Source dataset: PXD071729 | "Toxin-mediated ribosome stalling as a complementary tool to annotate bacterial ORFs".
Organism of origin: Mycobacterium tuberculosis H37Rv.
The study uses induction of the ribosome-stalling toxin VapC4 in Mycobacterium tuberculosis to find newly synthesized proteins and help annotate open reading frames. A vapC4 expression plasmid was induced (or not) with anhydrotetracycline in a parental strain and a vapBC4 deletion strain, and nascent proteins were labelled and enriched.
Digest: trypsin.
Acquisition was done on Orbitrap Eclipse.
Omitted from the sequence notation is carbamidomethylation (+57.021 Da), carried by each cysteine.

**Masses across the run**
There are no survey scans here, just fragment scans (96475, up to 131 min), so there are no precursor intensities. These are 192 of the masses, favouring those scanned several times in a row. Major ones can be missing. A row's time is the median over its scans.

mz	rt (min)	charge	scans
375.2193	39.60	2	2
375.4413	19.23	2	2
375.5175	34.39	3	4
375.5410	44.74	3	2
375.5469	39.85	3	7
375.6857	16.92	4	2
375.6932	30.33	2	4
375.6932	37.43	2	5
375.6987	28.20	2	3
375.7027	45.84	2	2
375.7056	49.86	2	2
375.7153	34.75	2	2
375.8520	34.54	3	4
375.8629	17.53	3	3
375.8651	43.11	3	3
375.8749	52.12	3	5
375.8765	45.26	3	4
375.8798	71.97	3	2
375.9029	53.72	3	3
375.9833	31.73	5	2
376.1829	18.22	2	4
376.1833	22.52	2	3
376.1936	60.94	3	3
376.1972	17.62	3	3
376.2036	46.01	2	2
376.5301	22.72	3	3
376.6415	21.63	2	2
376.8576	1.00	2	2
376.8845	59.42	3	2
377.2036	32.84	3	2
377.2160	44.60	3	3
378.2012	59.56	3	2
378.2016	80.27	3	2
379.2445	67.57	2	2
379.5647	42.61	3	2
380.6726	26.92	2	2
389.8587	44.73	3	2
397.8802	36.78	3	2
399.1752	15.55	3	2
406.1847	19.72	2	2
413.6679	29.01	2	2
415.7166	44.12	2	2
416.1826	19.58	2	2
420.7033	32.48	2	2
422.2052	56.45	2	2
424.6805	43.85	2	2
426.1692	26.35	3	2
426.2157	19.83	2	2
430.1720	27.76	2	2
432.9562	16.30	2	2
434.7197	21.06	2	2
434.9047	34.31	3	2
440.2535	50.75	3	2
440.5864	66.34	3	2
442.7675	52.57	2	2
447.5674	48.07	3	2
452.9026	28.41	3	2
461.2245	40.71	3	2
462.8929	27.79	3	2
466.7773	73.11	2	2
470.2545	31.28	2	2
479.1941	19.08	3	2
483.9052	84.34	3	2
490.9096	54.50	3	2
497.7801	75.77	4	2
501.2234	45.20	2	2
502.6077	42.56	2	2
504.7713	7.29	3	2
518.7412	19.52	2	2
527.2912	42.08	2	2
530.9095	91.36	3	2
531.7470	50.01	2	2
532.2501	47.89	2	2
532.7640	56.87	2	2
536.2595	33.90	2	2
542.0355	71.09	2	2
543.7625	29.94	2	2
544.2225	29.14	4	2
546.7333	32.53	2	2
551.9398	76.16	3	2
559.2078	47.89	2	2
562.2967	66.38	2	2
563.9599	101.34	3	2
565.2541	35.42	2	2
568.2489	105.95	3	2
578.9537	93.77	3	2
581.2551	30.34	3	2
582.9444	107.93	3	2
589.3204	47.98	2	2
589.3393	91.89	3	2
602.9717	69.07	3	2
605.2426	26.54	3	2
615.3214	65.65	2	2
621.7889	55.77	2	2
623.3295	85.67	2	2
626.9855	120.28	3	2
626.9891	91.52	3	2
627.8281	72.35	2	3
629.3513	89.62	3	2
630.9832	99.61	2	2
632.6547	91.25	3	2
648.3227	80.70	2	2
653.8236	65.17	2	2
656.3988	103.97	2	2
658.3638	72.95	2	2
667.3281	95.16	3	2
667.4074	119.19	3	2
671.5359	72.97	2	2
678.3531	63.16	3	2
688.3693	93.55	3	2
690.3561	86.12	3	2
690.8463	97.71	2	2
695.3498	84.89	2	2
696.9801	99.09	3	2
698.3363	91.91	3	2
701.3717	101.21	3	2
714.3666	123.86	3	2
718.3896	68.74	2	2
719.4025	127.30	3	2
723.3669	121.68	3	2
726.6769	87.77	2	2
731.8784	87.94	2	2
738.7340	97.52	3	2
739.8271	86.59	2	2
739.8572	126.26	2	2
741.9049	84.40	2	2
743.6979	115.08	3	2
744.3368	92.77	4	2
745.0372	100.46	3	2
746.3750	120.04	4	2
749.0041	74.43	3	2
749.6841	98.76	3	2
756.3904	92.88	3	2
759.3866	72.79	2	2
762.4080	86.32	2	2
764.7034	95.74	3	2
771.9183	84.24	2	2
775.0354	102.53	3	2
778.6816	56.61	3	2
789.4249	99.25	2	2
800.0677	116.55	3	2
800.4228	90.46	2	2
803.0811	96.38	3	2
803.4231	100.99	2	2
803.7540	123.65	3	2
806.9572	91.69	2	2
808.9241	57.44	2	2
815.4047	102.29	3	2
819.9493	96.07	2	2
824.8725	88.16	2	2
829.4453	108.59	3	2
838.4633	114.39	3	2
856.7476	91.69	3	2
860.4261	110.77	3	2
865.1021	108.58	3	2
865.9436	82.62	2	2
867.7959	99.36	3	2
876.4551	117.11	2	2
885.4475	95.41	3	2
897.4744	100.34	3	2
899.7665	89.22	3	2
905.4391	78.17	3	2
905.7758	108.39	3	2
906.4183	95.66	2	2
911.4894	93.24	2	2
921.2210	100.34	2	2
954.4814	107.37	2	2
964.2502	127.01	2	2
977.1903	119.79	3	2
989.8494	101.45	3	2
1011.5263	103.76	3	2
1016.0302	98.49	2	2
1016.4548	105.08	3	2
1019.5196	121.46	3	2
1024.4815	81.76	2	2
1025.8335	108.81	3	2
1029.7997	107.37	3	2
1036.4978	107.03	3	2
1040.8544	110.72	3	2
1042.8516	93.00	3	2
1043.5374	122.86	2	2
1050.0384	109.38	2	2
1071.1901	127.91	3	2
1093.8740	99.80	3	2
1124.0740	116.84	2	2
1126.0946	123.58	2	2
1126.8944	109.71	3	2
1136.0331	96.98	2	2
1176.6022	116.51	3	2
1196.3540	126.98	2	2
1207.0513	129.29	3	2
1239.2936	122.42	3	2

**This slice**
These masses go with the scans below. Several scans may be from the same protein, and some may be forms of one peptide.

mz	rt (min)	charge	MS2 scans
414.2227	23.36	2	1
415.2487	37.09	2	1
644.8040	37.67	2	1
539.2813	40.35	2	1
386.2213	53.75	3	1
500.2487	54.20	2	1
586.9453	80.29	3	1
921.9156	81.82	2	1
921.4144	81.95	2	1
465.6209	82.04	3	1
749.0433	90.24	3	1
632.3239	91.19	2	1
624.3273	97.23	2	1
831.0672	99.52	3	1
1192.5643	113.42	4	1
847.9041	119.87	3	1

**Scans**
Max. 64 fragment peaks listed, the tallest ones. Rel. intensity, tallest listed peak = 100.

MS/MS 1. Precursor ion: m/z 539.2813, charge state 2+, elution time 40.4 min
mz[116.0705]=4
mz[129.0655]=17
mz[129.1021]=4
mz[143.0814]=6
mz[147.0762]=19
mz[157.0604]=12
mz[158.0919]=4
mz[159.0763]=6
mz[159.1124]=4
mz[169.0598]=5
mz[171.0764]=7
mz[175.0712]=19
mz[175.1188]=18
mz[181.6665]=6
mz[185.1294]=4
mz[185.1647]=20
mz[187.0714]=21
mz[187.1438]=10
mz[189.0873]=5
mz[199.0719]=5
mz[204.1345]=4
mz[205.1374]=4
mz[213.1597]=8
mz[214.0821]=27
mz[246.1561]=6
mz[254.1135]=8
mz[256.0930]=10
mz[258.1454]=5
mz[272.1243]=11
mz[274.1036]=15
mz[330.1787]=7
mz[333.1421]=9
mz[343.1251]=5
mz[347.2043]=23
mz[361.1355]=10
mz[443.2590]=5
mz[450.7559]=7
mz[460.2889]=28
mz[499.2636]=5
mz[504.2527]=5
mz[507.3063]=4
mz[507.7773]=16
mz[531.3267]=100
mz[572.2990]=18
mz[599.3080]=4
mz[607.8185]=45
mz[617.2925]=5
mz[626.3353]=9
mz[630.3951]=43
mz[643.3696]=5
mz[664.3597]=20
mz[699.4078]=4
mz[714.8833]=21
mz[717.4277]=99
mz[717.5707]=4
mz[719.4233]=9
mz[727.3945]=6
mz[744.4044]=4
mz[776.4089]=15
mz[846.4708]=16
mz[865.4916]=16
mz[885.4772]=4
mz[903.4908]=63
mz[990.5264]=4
First choice: SSGESVALTAR (0.99)
Marked peaks:
147.0762 a2
157.0604 b2-H2O
158.0919 y1-NH3
159.0763 int. GE-CO
169.0598 int. GE-H2O
175.0712 b2
175.1188 y1
185.1294 int. AL
187.0714 int. GE
214.0821 b3-H2O
246.1561 y2
256.0930 int. SGE-H2O
258.1454 int. SVA
274.1036 int. SGE
330.1787 y3-NH3
333.1421 a4
343.1251 b4-H2O
347.2043 y3
361.1355 b4
443.2590 y4-NH3
460.2889 y4
531.3267 y5
630.3951 y6
717.4277 y7
846.4708 y8
885.4772 y9-H2O
903.4908 y9
990.5264 y10

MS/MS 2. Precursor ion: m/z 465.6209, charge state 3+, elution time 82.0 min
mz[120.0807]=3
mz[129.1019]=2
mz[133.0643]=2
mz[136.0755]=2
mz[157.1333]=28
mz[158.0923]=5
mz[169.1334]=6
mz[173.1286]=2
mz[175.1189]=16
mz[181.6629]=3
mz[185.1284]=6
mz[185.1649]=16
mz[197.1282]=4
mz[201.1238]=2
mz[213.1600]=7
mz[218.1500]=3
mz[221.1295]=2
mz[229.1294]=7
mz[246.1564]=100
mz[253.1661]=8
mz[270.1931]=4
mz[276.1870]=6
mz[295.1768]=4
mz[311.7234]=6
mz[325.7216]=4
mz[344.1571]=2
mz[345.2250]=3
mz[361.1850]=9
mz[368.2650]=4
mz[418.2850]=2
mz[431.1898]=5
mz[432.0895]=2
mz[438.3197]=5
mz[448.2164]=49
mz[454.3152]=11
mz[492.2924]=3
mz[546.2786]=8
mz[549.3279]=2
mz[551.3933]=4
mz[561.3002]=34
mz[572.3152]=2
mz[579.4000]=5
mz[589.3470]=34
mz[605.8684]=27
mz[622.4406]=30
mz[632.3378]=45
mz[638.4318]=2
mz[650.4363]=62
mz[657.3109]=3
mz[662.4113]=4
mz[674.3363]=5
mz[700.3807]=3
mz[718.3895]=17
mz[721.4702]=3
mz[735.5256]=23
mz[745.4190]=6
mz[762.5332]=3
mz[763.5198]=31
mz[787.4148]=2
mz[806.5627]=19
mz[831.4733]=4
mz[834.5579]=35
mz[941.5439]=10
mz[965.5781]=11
First choice: ALLRPVIAISDAR (0.99)
Marked peaks:
157.1333 a2
158.0923 y1-NH3
169.1334 int. PV-CO
173.1286 int. IS-CO
175.1189 y1
185.1284 b2
197.1282 int. PV
201.1238 int. IS
229.1294 y2-NH3
246.1564 y2
270.1931 int. LR
276.1870 b5^2+
325.7216 b6^2+
344.1571 y3-NH3
361.1850 y3
431.1898 y4-NH3
448.2164 y4
454.3152 b4
549.3279 y10^2+
561.3002 y5
605.8684 y11^2+
622.4406 a6
632.3378 y6
650.4363 b6
662.4113 y12^2+
735.5256 a7
745.4190 y7
763.5198 b7
806.5627 a8
834.5579 b8
941.5439 y9
Likely also present: VLEPFGIR [z=2] - b2 213.1600, y3 345.2250, y4 492.2924, y5 589.3470, y6 718.3895, y7 831.4733

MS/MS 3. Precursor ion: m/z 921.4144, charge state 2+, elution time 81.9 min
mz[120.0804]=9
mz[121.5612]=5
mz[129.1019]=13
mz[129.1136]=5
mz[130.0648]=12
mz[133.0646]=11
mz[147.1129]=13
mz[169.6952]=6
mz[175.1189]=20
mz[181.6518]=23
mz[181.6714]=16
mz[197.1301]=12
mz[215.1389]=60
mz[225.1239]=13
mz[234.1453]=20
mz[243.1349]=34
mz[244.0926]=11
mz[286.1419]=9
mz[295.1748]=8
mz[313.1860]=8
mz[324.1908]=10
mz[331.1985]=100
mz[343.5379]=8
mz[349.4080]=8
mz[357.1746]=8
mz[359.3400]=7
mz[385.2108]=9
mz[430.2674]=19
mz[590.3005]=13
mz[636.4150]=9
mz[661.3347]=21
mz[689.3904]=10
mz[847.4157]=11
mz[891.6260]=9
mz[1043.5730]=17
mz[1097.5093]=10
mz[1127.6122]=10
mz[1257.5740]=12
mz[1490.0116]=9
First choice: ELVGGECSYWACVPSK (0.99)
Marked peaks:
129.1019 y1-H2O
147.1129 y1
197.1301 int. VP
215.1389 a2
225.1239 b2-H2O
234.1453 y2
243.1349 b2
244.0926 int. GGE
313.1860 y3-H2O
324.1908 b3-H2O
331.1985 y3
430.2674 y4
590.3005 y5
661.3347 y6
847.4157 y7
1097.5093 y9

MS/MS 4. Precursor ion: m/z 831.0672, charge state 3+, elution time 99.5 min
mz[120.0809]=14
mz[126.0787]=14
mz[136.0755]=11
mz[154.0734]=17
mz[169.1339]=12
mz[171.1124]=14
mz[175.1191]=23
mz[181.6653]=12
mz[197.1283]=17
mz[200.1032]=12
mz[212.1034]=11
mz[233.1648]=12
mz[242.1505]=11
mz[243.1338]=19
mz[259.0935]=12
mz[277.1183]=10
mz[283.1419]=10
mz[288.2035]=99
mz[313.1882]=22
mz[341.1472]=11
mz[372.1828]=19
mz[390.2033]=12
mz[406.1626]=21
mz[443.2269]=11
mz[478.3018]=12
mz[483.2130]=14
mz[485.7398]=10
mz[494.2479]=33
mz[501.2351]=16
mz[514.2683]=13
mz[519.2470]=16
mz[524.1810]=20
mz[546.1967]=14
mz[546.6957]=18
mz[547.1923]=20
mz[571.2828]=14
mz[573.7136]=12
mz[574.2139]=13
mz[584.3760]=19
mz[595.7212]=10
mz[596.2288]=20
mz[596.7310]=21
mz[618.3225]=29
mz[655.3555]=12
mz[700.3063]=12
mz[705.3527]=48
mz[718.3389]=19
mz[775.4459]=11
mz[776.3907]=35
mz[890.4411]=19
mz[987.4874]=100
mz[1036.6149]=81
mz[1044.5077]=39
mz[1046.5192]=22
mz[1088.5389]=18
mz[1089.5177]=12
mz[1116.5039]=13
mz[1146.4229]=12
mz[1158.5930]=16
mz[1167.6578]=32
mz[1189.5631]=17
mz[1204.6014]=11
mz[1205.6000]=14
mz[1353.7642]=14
First choice: VATPSGLDGPGM(+15.99)STSAYDIGLFYR (0.90)
Marked peaks:
120.0809 immonium F
136.0755 immonium Y
171.1124 b2
175.1191 y1
655.3555 y5
1046.5192 y8
1204.6014 y10
1205.6000 y10 M+1
Likely also present: IPVSVMPNAGLPVLGAK [z=2] - y6 584.3760, y11 1036.6149, y12 1167.6578, y14 1353.7642

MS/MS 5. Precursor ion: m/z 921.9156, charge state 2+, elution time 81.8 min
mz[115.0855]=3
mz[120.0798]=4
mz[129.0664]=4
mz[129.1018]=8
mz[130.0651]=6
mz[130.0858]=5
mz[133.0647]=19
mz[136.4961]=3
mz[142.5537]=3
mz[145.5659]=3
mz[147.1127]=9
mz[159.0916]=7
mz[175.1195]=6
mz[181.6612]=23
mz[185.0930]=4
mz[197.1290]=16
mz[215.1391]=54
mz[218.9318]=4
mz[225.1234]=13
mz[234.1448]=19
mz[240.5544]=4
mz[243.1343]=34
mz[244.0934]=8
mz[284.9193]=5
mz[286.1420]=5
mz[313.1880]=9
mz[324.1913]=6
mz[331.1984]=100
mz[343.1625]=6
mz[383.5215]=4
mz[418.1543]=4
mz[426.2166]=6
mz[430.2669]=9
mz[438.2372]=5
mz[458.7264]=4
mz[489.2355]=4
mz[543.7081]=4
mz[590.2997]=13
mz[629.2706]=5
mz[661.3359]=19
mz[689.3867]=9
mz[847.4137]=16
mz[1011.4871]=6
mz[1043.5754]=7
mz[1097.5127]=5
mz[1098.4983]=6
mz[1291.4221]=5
First choice: ELVGGECSYWACVPSK via the M+1 peak (0.99)
Marked peaks:
129.1018 y1-H2O
130.0858 y1-NH3
147.1127 y1
159.0916 immonium W
185.0930 int. PS
197.1290 int. VP
215.1391 a2
225.1234 b2-H2O
234.1448 y2
243.1343 b2
244.0934 int. GGE
313.1880 y3-H2O
324.1913 b3-H2O
331.1984 y3
343.1625 int. VGGE
418.1543 int. WAC
430.2669 y4
438.2372 b5-H2O
590.2997 y5
629.2706 y10^2+
661.3359 y6
847.4137 y7
1097.5127 y9

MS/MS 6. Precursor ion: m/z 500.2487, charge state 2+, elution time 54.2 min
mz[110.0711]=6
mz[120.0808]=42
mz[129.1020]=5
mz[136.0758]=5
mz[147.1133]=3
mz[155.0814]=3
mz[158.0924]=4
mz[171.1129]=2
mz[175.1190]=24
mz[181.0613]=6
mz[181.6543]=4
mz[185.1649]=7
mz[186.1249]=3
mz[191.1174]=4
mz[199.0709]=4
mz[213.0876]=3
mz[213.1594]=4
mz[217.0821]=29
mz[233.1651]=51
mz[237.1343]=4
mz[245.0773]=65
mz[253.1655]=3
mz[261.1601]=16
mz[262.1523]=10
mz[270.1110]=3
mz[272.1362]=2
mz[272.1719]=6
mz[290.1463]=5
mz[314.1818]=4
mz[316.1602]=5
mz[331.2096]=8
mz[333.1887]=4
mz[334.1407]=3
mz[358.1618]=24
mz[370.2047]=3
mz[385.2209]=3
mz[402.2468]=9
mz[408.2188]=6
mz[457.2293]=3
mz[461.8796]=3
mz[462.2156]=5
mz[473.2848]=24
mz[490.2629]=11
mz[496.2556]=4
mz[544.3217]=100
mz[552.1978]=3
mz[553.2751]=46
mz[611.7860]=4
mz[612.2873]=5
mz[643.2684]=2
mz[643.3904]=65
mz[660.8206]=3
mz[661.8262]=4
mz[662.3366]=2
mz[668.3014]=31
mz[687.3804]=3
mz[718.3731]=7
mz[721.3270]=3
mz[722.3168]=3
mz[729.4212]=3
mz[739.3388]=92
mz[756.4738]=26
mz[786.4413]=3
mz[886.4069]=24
First choice: LFADGYTGR (0.99)
Marked peaks:
120.0808 immonium F
136.0758 immonium Y
158.0924 y1-NH3
175.1190 y1
233.1651 a2
261.1601 b2
316.1602 y3-NH3
333.1887 y3
334.1407 int. FAD
496.2556 y4
553.2751 y5
668.3014 y6
721.3270 y7-H2O
722.3168 y7-NH3
739.3388 y7
886.4069 y8
Likely also present: DELVAAAGVR [z=2] - b2 245.0773, y3 331.2096, b3 358.1618, y4 402.2468, b4 457.2293, y5 473.2848, y6 544.3217, y7 643.3904, y8 756.4738

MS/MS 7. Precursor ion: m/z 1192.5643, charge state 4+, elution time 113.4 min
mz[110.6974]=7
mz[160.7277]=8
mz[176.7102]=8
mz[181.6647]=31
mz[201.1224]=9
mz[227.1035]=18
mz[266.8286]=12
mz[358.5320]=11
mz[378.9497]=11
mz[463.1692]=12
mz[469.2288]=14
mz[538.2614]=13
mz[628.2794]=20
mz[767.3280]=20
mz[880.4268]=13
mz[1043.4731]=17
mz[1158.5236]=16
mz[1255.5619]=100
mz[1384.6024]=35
First choice: no confident match

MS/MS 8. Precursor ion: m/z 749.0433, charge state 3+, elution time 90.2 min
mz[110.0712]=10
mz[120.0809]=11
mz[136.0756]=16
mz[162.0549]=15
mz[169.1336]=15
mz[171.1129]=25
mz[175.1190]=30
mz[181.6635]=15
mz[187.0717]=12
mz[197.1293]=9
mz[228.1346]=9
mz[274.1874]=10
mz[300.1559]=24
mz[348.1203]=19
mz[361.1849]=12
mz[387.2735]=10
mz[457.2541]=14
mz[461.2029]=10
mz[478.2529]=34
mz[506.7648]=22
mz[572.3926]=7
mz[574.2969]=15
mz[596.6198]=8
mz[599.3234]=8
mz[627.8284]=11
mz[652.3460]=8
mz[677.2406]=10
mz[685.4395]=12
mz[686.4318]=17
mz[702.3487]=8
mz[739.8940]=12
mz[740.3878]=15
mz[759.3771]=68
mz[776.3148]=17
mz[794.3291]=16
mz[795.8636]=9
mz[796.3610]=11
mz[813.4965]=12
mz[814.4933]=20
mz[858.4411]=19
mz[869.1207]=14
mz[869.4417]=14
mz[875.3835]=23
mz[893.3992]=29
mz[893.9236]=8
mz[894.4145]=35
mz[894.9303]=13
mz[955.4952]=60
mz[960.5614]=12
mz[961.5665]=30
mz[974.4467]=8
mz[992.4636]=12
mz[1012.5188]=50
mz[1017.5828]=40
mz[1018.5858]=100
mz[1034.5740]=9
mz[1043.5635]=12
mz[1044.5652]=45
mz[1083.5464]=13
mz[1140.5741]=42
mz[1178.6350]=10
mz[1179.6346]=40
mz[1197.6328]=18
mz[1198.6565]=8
First choice: EGETYDVVVLGAGPVGQNVADR (0.99)
Marked peaks:
136.0756 immonium Y
169.1336 int. PV-CO
171.1129 int. LG
175.1190 y1
187.0717 b2
197.1293 int. PV
361.1849 y3
478.2529 y9^2+
506.7648 y10^2+
574.2969 y5
677.2406 b6-H2O
702.3487 y6
759.3771 y7
776.3148 b7-H2O
794.3291 b7
858.4411 y8
875.3835 b8-H2O
893.3992 b8
955.4952 y9
974.4467 b9-H2O
992.4636 b9
1012.5188 y10
1083.5464 y11
1140.5741 y12

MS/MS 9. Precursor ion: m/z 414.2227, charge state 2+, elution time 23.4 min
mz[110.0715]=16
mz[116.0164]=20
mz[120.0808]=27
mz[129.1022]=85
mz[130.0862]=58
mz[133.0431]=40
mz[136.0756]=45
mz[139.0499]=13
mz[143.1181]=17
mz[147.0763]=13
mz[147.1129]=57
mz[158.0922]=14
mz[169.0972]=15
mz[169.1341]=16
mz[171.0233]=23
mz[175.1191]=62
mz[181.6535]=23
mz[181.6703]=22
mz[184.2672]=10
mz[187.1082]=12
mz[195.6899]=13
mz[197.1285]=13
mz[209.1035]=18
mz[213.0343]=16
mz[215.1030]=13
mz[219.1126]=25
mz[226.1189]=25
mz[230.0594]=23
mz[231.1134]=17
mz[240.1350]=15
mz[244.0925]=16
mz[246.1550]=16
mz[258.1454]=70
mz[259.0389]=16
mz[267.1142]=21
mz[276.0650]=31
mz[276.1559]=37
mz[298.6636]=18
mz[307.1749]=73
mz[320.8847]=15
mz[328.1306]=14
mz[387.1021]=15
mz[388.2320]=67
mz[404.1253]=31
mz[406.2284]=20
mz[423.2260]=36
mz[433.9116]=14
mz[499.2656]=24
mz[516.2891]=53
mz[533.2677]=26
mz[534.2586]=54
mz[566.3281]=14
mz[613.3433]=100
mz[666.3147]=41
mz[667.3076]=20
First choice: VDPQAAAR (0.99)
Marked peaks:
158.0922 y1-NH3
175.1191 y1
187.1082 a2
215.1030 b2
246.1550 y2
298.6636 y6-NH3^2+
307.1749 y6^2+
388.2320 y4
499.2656 y5-NH3
516.2891 y5
613.3433 y6

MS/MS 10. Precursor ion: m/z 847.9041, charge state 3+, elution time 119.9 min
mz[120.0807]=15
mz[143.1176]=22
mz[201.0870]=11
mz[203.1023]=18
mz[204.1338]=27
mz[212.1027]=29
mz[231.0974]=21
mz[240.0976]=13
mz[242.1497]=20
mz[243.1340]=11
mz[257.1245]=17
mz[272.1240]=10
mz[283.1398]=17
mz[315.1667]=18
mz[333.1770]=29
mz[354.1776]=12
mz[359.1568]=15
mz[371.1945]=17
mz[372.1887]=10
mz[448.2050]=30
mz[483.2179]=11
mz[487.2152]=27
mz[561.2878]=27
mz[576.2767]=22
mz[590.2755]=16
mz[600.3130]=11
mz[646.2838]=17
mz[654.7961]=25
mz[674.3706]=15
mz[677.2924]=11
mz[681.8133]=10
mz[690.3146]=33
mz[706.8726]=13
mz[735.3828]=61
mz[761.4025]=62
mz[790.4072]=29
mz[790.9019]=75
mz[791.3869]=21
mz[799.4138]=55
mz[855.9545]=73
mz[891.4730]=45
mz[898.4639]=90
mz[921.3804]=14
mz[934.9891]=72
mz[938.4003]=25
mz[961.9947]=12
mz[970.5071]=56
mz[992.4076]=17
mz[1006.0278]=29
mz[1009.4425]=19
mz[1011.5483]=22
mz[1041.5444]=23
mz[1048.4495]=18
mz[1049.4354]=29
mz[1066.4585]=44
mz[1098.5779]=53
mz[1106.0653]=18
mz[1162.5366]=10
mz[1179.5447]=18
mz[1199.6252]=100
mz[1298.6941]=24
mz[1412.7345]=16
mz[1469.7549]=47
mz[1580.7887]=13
First choice: no peptide assigned

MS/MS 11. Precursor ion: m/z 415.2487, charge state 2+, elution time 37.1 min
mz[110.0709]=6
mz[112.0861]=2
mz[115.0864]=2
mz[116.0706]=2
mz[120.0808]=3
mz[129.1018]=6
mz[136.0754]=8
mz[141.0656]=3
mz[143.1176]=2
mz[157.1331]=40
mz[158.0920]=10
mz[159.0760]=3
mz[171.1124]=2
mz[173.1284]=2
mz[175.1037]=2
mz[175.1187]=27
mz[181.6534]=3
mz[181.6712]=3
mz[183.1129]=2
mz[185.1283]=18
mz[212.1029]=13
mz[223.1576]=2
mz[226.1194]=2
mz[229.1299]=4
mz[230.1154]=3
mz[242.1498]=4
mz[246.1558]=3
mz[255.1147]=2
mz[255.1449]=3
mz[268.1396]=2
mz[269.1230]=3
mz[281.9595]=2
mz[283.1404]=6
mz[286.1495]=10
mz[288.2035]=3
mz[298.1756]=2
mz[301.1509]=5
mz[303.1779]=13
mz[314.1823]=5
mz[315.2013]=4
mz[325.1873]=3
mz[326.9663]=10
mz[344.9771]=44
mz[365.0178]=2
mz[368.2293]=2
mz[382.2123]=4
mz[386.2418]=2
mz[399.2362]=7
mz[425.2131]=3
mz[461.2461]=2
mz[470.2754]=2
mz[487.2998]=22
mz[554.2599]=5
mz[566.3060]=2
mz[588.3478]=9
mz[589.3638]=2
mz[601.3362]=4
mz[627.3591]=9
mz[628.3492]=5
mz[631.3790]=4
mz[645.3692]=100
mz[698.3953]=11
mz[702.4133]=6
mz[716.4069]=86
First choice: IAGTAIGAR (0.99)
Marked peaks:
112.0861 immonium R-NH3
141.0656 int. GT-H2O
143.1176 int. IG-CO
157.1331 a2
158.0920 y1-NH3
159.0760 int. GT
171.1124 int. IG
175.1187 y1
185.1283 b2
212.1029 int. AGT-H2O
229.1299 y2-NH3
230.1154 int. AGT
242.1498 b3
246.1558 y2
286.1495 y3-NH3
301.1509 int. AGTA
303.1779 y3
314.1823 y7-H2O^2+
325.1873 b4-H2O
399.2362 y4-NH3
470.2754 y5-NH3
487.2998 y5
588.3478 y6
627.3591 y7-H2O
645.3692 y7
698.3953 y8-H2O
716.4069 y8

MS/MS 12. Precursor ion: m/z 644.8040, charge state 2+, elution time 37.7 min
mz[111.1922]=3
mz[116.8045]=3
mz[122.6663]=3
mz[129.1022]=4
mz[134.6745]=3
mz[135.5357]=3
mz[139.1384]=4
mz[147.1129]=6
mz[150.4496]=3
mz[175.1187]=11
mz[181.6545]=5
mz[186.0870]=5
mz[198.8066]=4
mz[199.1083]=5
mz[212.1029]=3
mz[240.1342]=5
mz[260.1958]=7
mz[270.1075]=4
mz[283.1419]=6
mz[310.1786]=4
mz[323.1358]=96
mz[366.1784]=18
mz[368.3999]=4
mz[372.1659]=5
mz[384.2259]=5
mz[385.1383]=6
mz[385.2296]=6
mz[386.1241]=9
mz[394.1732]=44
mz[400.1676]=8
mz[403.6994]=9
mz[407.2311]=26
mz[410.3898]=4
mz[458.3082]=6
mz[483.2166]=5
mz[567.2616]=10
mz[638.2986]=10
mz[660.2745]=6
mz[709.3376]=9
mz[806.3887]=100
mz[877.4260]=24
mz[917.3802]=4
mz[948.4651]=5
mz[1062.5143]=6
First choice: EPNAAPAACPYK (0.99)
Marked peaks:
129.1022 y1-H2O
147.1129 y1
186.0870 int. NA
199.1083 a2
212.1029 int. PN
240.1342 int. AAP
283.1419 int. PNA
310.1786 y2
323.1358 b3-H2O
394.1732 b4-H2O
400.1676 int. PAAC
403.6994 y7^2+
407.2311 y3
483.2166 b5
567.2616 y4
638.2986 y5
709.3376 y6
806.3887 y7
877.4260 y8
948.4651 y9
1062.5143 y10

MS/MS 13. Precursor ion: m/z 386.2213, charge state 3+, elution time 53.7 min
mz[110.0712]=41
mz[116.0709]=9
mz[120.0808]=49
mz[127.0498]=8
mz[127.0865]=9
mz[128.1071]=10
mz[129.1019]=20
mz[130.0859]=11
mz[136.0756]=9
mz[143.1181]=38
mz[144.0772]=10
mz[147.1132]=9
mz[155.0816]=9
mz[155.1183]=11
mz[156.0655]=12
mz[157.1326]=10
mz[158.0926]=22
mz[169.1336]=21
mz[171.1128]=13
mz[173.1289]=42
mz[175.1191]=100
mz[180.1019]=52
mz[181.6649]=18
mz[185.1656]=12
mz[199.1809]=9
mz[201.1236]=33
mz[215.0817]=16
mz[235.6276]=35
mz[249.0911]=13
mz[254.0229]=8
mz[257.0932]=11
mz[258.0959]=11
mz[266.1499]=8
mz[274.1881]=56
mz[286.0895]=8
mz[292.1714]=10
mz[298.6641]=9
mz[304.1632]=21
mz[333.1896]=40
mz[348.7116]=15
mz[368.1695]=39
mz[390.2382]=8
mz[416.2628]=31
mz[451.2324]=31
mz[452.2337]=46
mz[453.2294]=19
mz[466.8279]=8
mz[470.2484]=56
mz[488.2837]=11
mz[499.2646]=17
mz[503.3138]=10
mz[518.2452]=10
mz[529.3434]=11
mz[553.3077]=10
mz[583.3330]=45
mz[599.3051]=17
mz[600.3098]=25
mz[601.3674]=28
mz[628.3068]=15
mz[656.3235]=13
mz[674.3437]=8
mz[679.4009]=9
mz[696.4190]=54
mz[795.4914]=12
First choice: LM(+15.99)TVLLHGTR (0.99)
Marked peaks:
110.0712 immonium H
158.0926 y1-NH3
175.1191 y1
235.6276 y4^2+
292.1714 y5^2+
333.1896 y3
348.7116 y6^2+
452.2337 y4-H2O
470.2484 y4
583.3330 y5
679.4009 y6-NH3
696.4190 y6
795.4914 y7

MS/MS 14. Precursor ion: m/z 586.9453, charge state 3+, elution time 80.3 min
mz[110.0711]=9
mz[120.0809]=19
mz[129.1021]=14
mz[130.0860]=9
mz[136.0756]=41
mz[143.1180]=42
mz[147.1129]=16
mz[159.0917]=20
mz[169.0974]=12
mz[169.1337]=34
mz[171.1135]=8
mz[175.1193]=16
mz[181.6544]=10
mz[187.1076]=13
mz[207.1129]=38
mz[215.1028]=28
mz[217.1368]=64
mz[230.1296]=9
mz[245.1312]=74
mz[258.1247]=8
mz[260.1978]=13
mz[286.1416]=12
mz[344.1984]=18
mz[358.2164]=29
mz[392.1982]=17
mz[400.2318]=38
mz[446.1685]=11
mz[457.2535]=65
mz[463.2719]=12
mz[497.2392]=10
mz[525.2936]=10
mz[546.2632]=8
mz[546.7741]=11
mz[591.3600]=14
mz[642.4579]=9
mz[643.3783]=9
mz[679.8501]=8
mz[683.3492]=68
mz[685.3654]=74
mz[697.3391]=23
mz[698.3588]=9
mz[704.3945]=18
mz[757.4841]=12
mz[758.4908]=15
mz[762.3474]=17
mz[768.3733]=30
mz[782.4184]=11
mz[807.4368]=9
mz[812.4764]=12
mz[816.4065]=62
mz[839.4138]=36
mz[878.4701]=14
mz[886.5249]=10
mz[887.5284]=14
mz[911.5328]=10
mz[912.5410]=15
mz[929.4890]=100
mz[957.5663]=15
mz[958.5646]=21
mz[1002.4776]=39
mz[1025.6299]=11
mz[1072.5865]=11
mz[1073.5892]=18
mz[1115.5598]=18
First choice: AVDDGWLYAAGDVNHR (0.99)
Marked peaks:
110.0711 immonium H
136.0756 immonium Y
143.1180 a2
159.0917 immonium W
171.1135 b2
175.1193 y1
286.1416 b3
525.2936 y4
697.3391 y6
768.3733 y7
839.4138 y8
1002.4776 y9
1115.5598 y10

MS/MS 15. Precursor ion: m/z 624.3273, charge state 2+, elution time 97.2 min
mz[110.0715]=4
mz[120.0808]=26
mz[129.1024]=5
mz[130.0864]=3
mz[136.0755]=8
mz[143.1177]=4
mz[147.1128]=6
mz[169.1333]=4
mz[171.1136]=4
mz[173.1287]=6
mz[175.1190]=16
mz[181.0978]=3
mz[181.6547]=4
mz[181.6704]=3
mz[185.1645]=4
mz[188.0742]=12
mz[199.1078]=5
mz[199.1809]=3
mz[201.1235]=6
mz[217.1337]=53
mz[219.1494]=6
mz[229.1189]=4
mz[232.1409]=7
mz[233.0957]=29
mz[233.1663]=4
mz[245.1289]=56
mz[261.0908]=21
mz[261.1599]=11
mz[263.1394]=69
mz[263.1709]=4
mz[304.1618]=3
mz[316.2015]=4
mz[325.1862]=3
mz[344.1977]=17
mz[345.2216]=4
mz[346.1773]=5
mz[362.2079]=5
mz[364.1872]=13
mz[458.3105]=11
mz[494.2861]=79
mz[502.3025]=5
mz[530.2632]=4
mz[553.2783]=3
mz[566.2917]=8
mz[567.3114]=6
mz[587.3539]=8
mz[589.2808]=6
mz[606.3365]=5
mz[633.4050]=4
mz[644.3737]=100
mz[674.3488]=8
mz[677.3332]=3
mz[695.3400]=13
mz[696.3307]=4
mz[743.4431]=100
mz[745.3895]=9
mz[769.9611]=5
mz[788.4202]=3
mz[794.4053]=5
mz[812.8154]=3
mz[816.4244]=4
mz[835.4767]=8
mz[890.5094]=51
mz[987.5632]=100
First choice: MEPFVGELIGR (0.99)
Marked peaks:
120.0808 immonium F
143.1177 int. IG-CO
171.1136 int. IG
175.1190 y1
217.1337 int. PF-CO
232.1409 y2
233.0957 a2
245.1289 int. PF
261.0908 b2
344.1977 int. PFV
345.2216 y3
458.3105 y4
494.2861 y9^2+
530.2632 int. PFVGE
587.3539 y5
644.3737 y6
743.4431 y7
890.5094 y8
987.5632 y9

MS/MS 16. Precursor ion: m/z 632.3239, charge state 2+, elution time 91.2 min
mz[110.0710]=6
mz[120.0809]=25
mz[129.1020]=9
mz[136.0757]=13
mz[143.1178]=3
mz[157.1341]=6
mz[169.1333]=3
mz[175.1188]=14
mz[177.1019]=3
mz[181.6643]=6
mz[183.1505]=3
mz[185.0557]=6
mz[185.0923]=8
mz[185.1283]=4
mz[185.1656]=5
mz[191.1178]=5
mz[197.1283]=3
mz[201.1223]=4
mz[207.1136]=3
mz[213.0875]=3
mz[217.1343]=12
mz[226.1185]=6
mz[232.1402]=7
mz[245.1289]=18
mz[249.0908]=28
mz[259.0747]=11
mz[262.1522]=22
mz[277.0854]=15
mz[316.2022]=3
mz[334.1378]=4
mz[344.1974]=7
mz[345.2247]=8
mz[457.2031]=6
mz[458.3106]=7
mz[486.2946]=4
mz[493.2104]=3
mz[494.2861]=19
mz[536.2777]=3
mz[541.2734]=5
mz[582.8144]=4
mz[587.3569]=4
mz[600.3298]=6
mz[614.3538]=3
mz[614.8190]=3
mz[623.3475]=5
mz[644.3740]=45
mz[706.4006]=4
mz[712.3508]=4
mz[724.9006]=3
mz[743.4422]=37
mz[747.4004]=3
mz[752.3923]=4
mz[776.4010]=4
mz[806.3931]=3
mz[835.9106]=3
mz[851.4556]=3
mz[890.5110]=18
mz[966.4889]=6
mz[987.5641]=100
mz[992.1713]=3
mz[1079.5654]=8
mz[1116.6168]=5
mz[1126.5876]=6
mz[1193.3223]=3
Relative to scan 15, the neutral mass is about 15.99 Da heavier. The peaks in common include that scan's y3, y4, y5, y6, y7, y8, y9 and y9^2+. Shifted by that mass: scan 15's b2 to 277.0854.
First choice: M(+15.99)EPFVGELIGR (0.99)
Marked peaks:
120.0809 immonium F
175.1188 y1
213.0875 b2-CH4SO
217.1343 int. PF-CO
232.1402 y2
245.1289 int. PF
249.0908 a2
259.0747 b2-H2O
277.0854 b2
344.1974 int. PFV
345.2247 y3
458.3106 y4
494.2861 y9^2+
587.3569 y5
600.3298 precursor-CH4SO^2+
644.3740 y6
743.4422 y7
890.5110 y8
987.5641 y9
1116.6168 y10

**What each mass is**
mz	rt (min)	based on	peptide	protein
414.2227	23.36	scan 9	VDPQAAAR	dacB1
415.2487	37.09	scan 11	IAGTAIGAR	lpdB
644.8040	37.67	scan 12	EPNAAPAACPYK	dacB1
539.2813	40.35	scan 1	SSGESVALTAR	lpdB
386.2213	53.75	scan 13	LM(+15.99)TVLLHGTR	dacB1
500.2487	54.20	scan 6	LFADGYTGR	lpdB
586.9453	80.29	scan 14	AVDDGWLYAAGDVNHR	lpdB
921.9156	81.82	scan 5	ELVGGECSYWACVPSK via the M+1 peak	lpdB
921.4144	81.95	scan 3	ELVGGECSYWACVPSK	lpdB
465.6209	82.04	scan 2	ALLRPVIAISDAR	lpdB
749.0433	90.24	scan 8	EGETYDVVVLGAGPVGQNVADR	lpdB
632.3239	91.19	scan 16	M(+15.99)EPFVGELIGR	lpdB
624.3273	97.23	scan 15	MEPFVGELIGR	lpdB
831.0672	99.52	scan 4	VATPSGLDGPGM(+15.99)STSAYDIGLFYR	dacB1
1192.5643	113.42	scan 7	unlabelled	-
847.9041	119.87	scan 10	unlabelled	-

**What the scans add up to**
- Scans 1, 2, 3, 5, 6, 8, 11, 14, 15 and 16: 8 peptides of Probable oxidoreductase (lpdB, I6Y4U4). These scans cover residues 18-39, 53-81, 144-154, 230-240, 318-333, 346-354 and 420-428 of its 499 residues.
- Scans 4, 9, 12 and 13: 4 peptides of D-alanyl-D-alanine carboxypeptidase DacB1 (dacB1, O53380). These scans cover residues 29-40, 212-235, 304-313 and 361-368 of its 405 residues.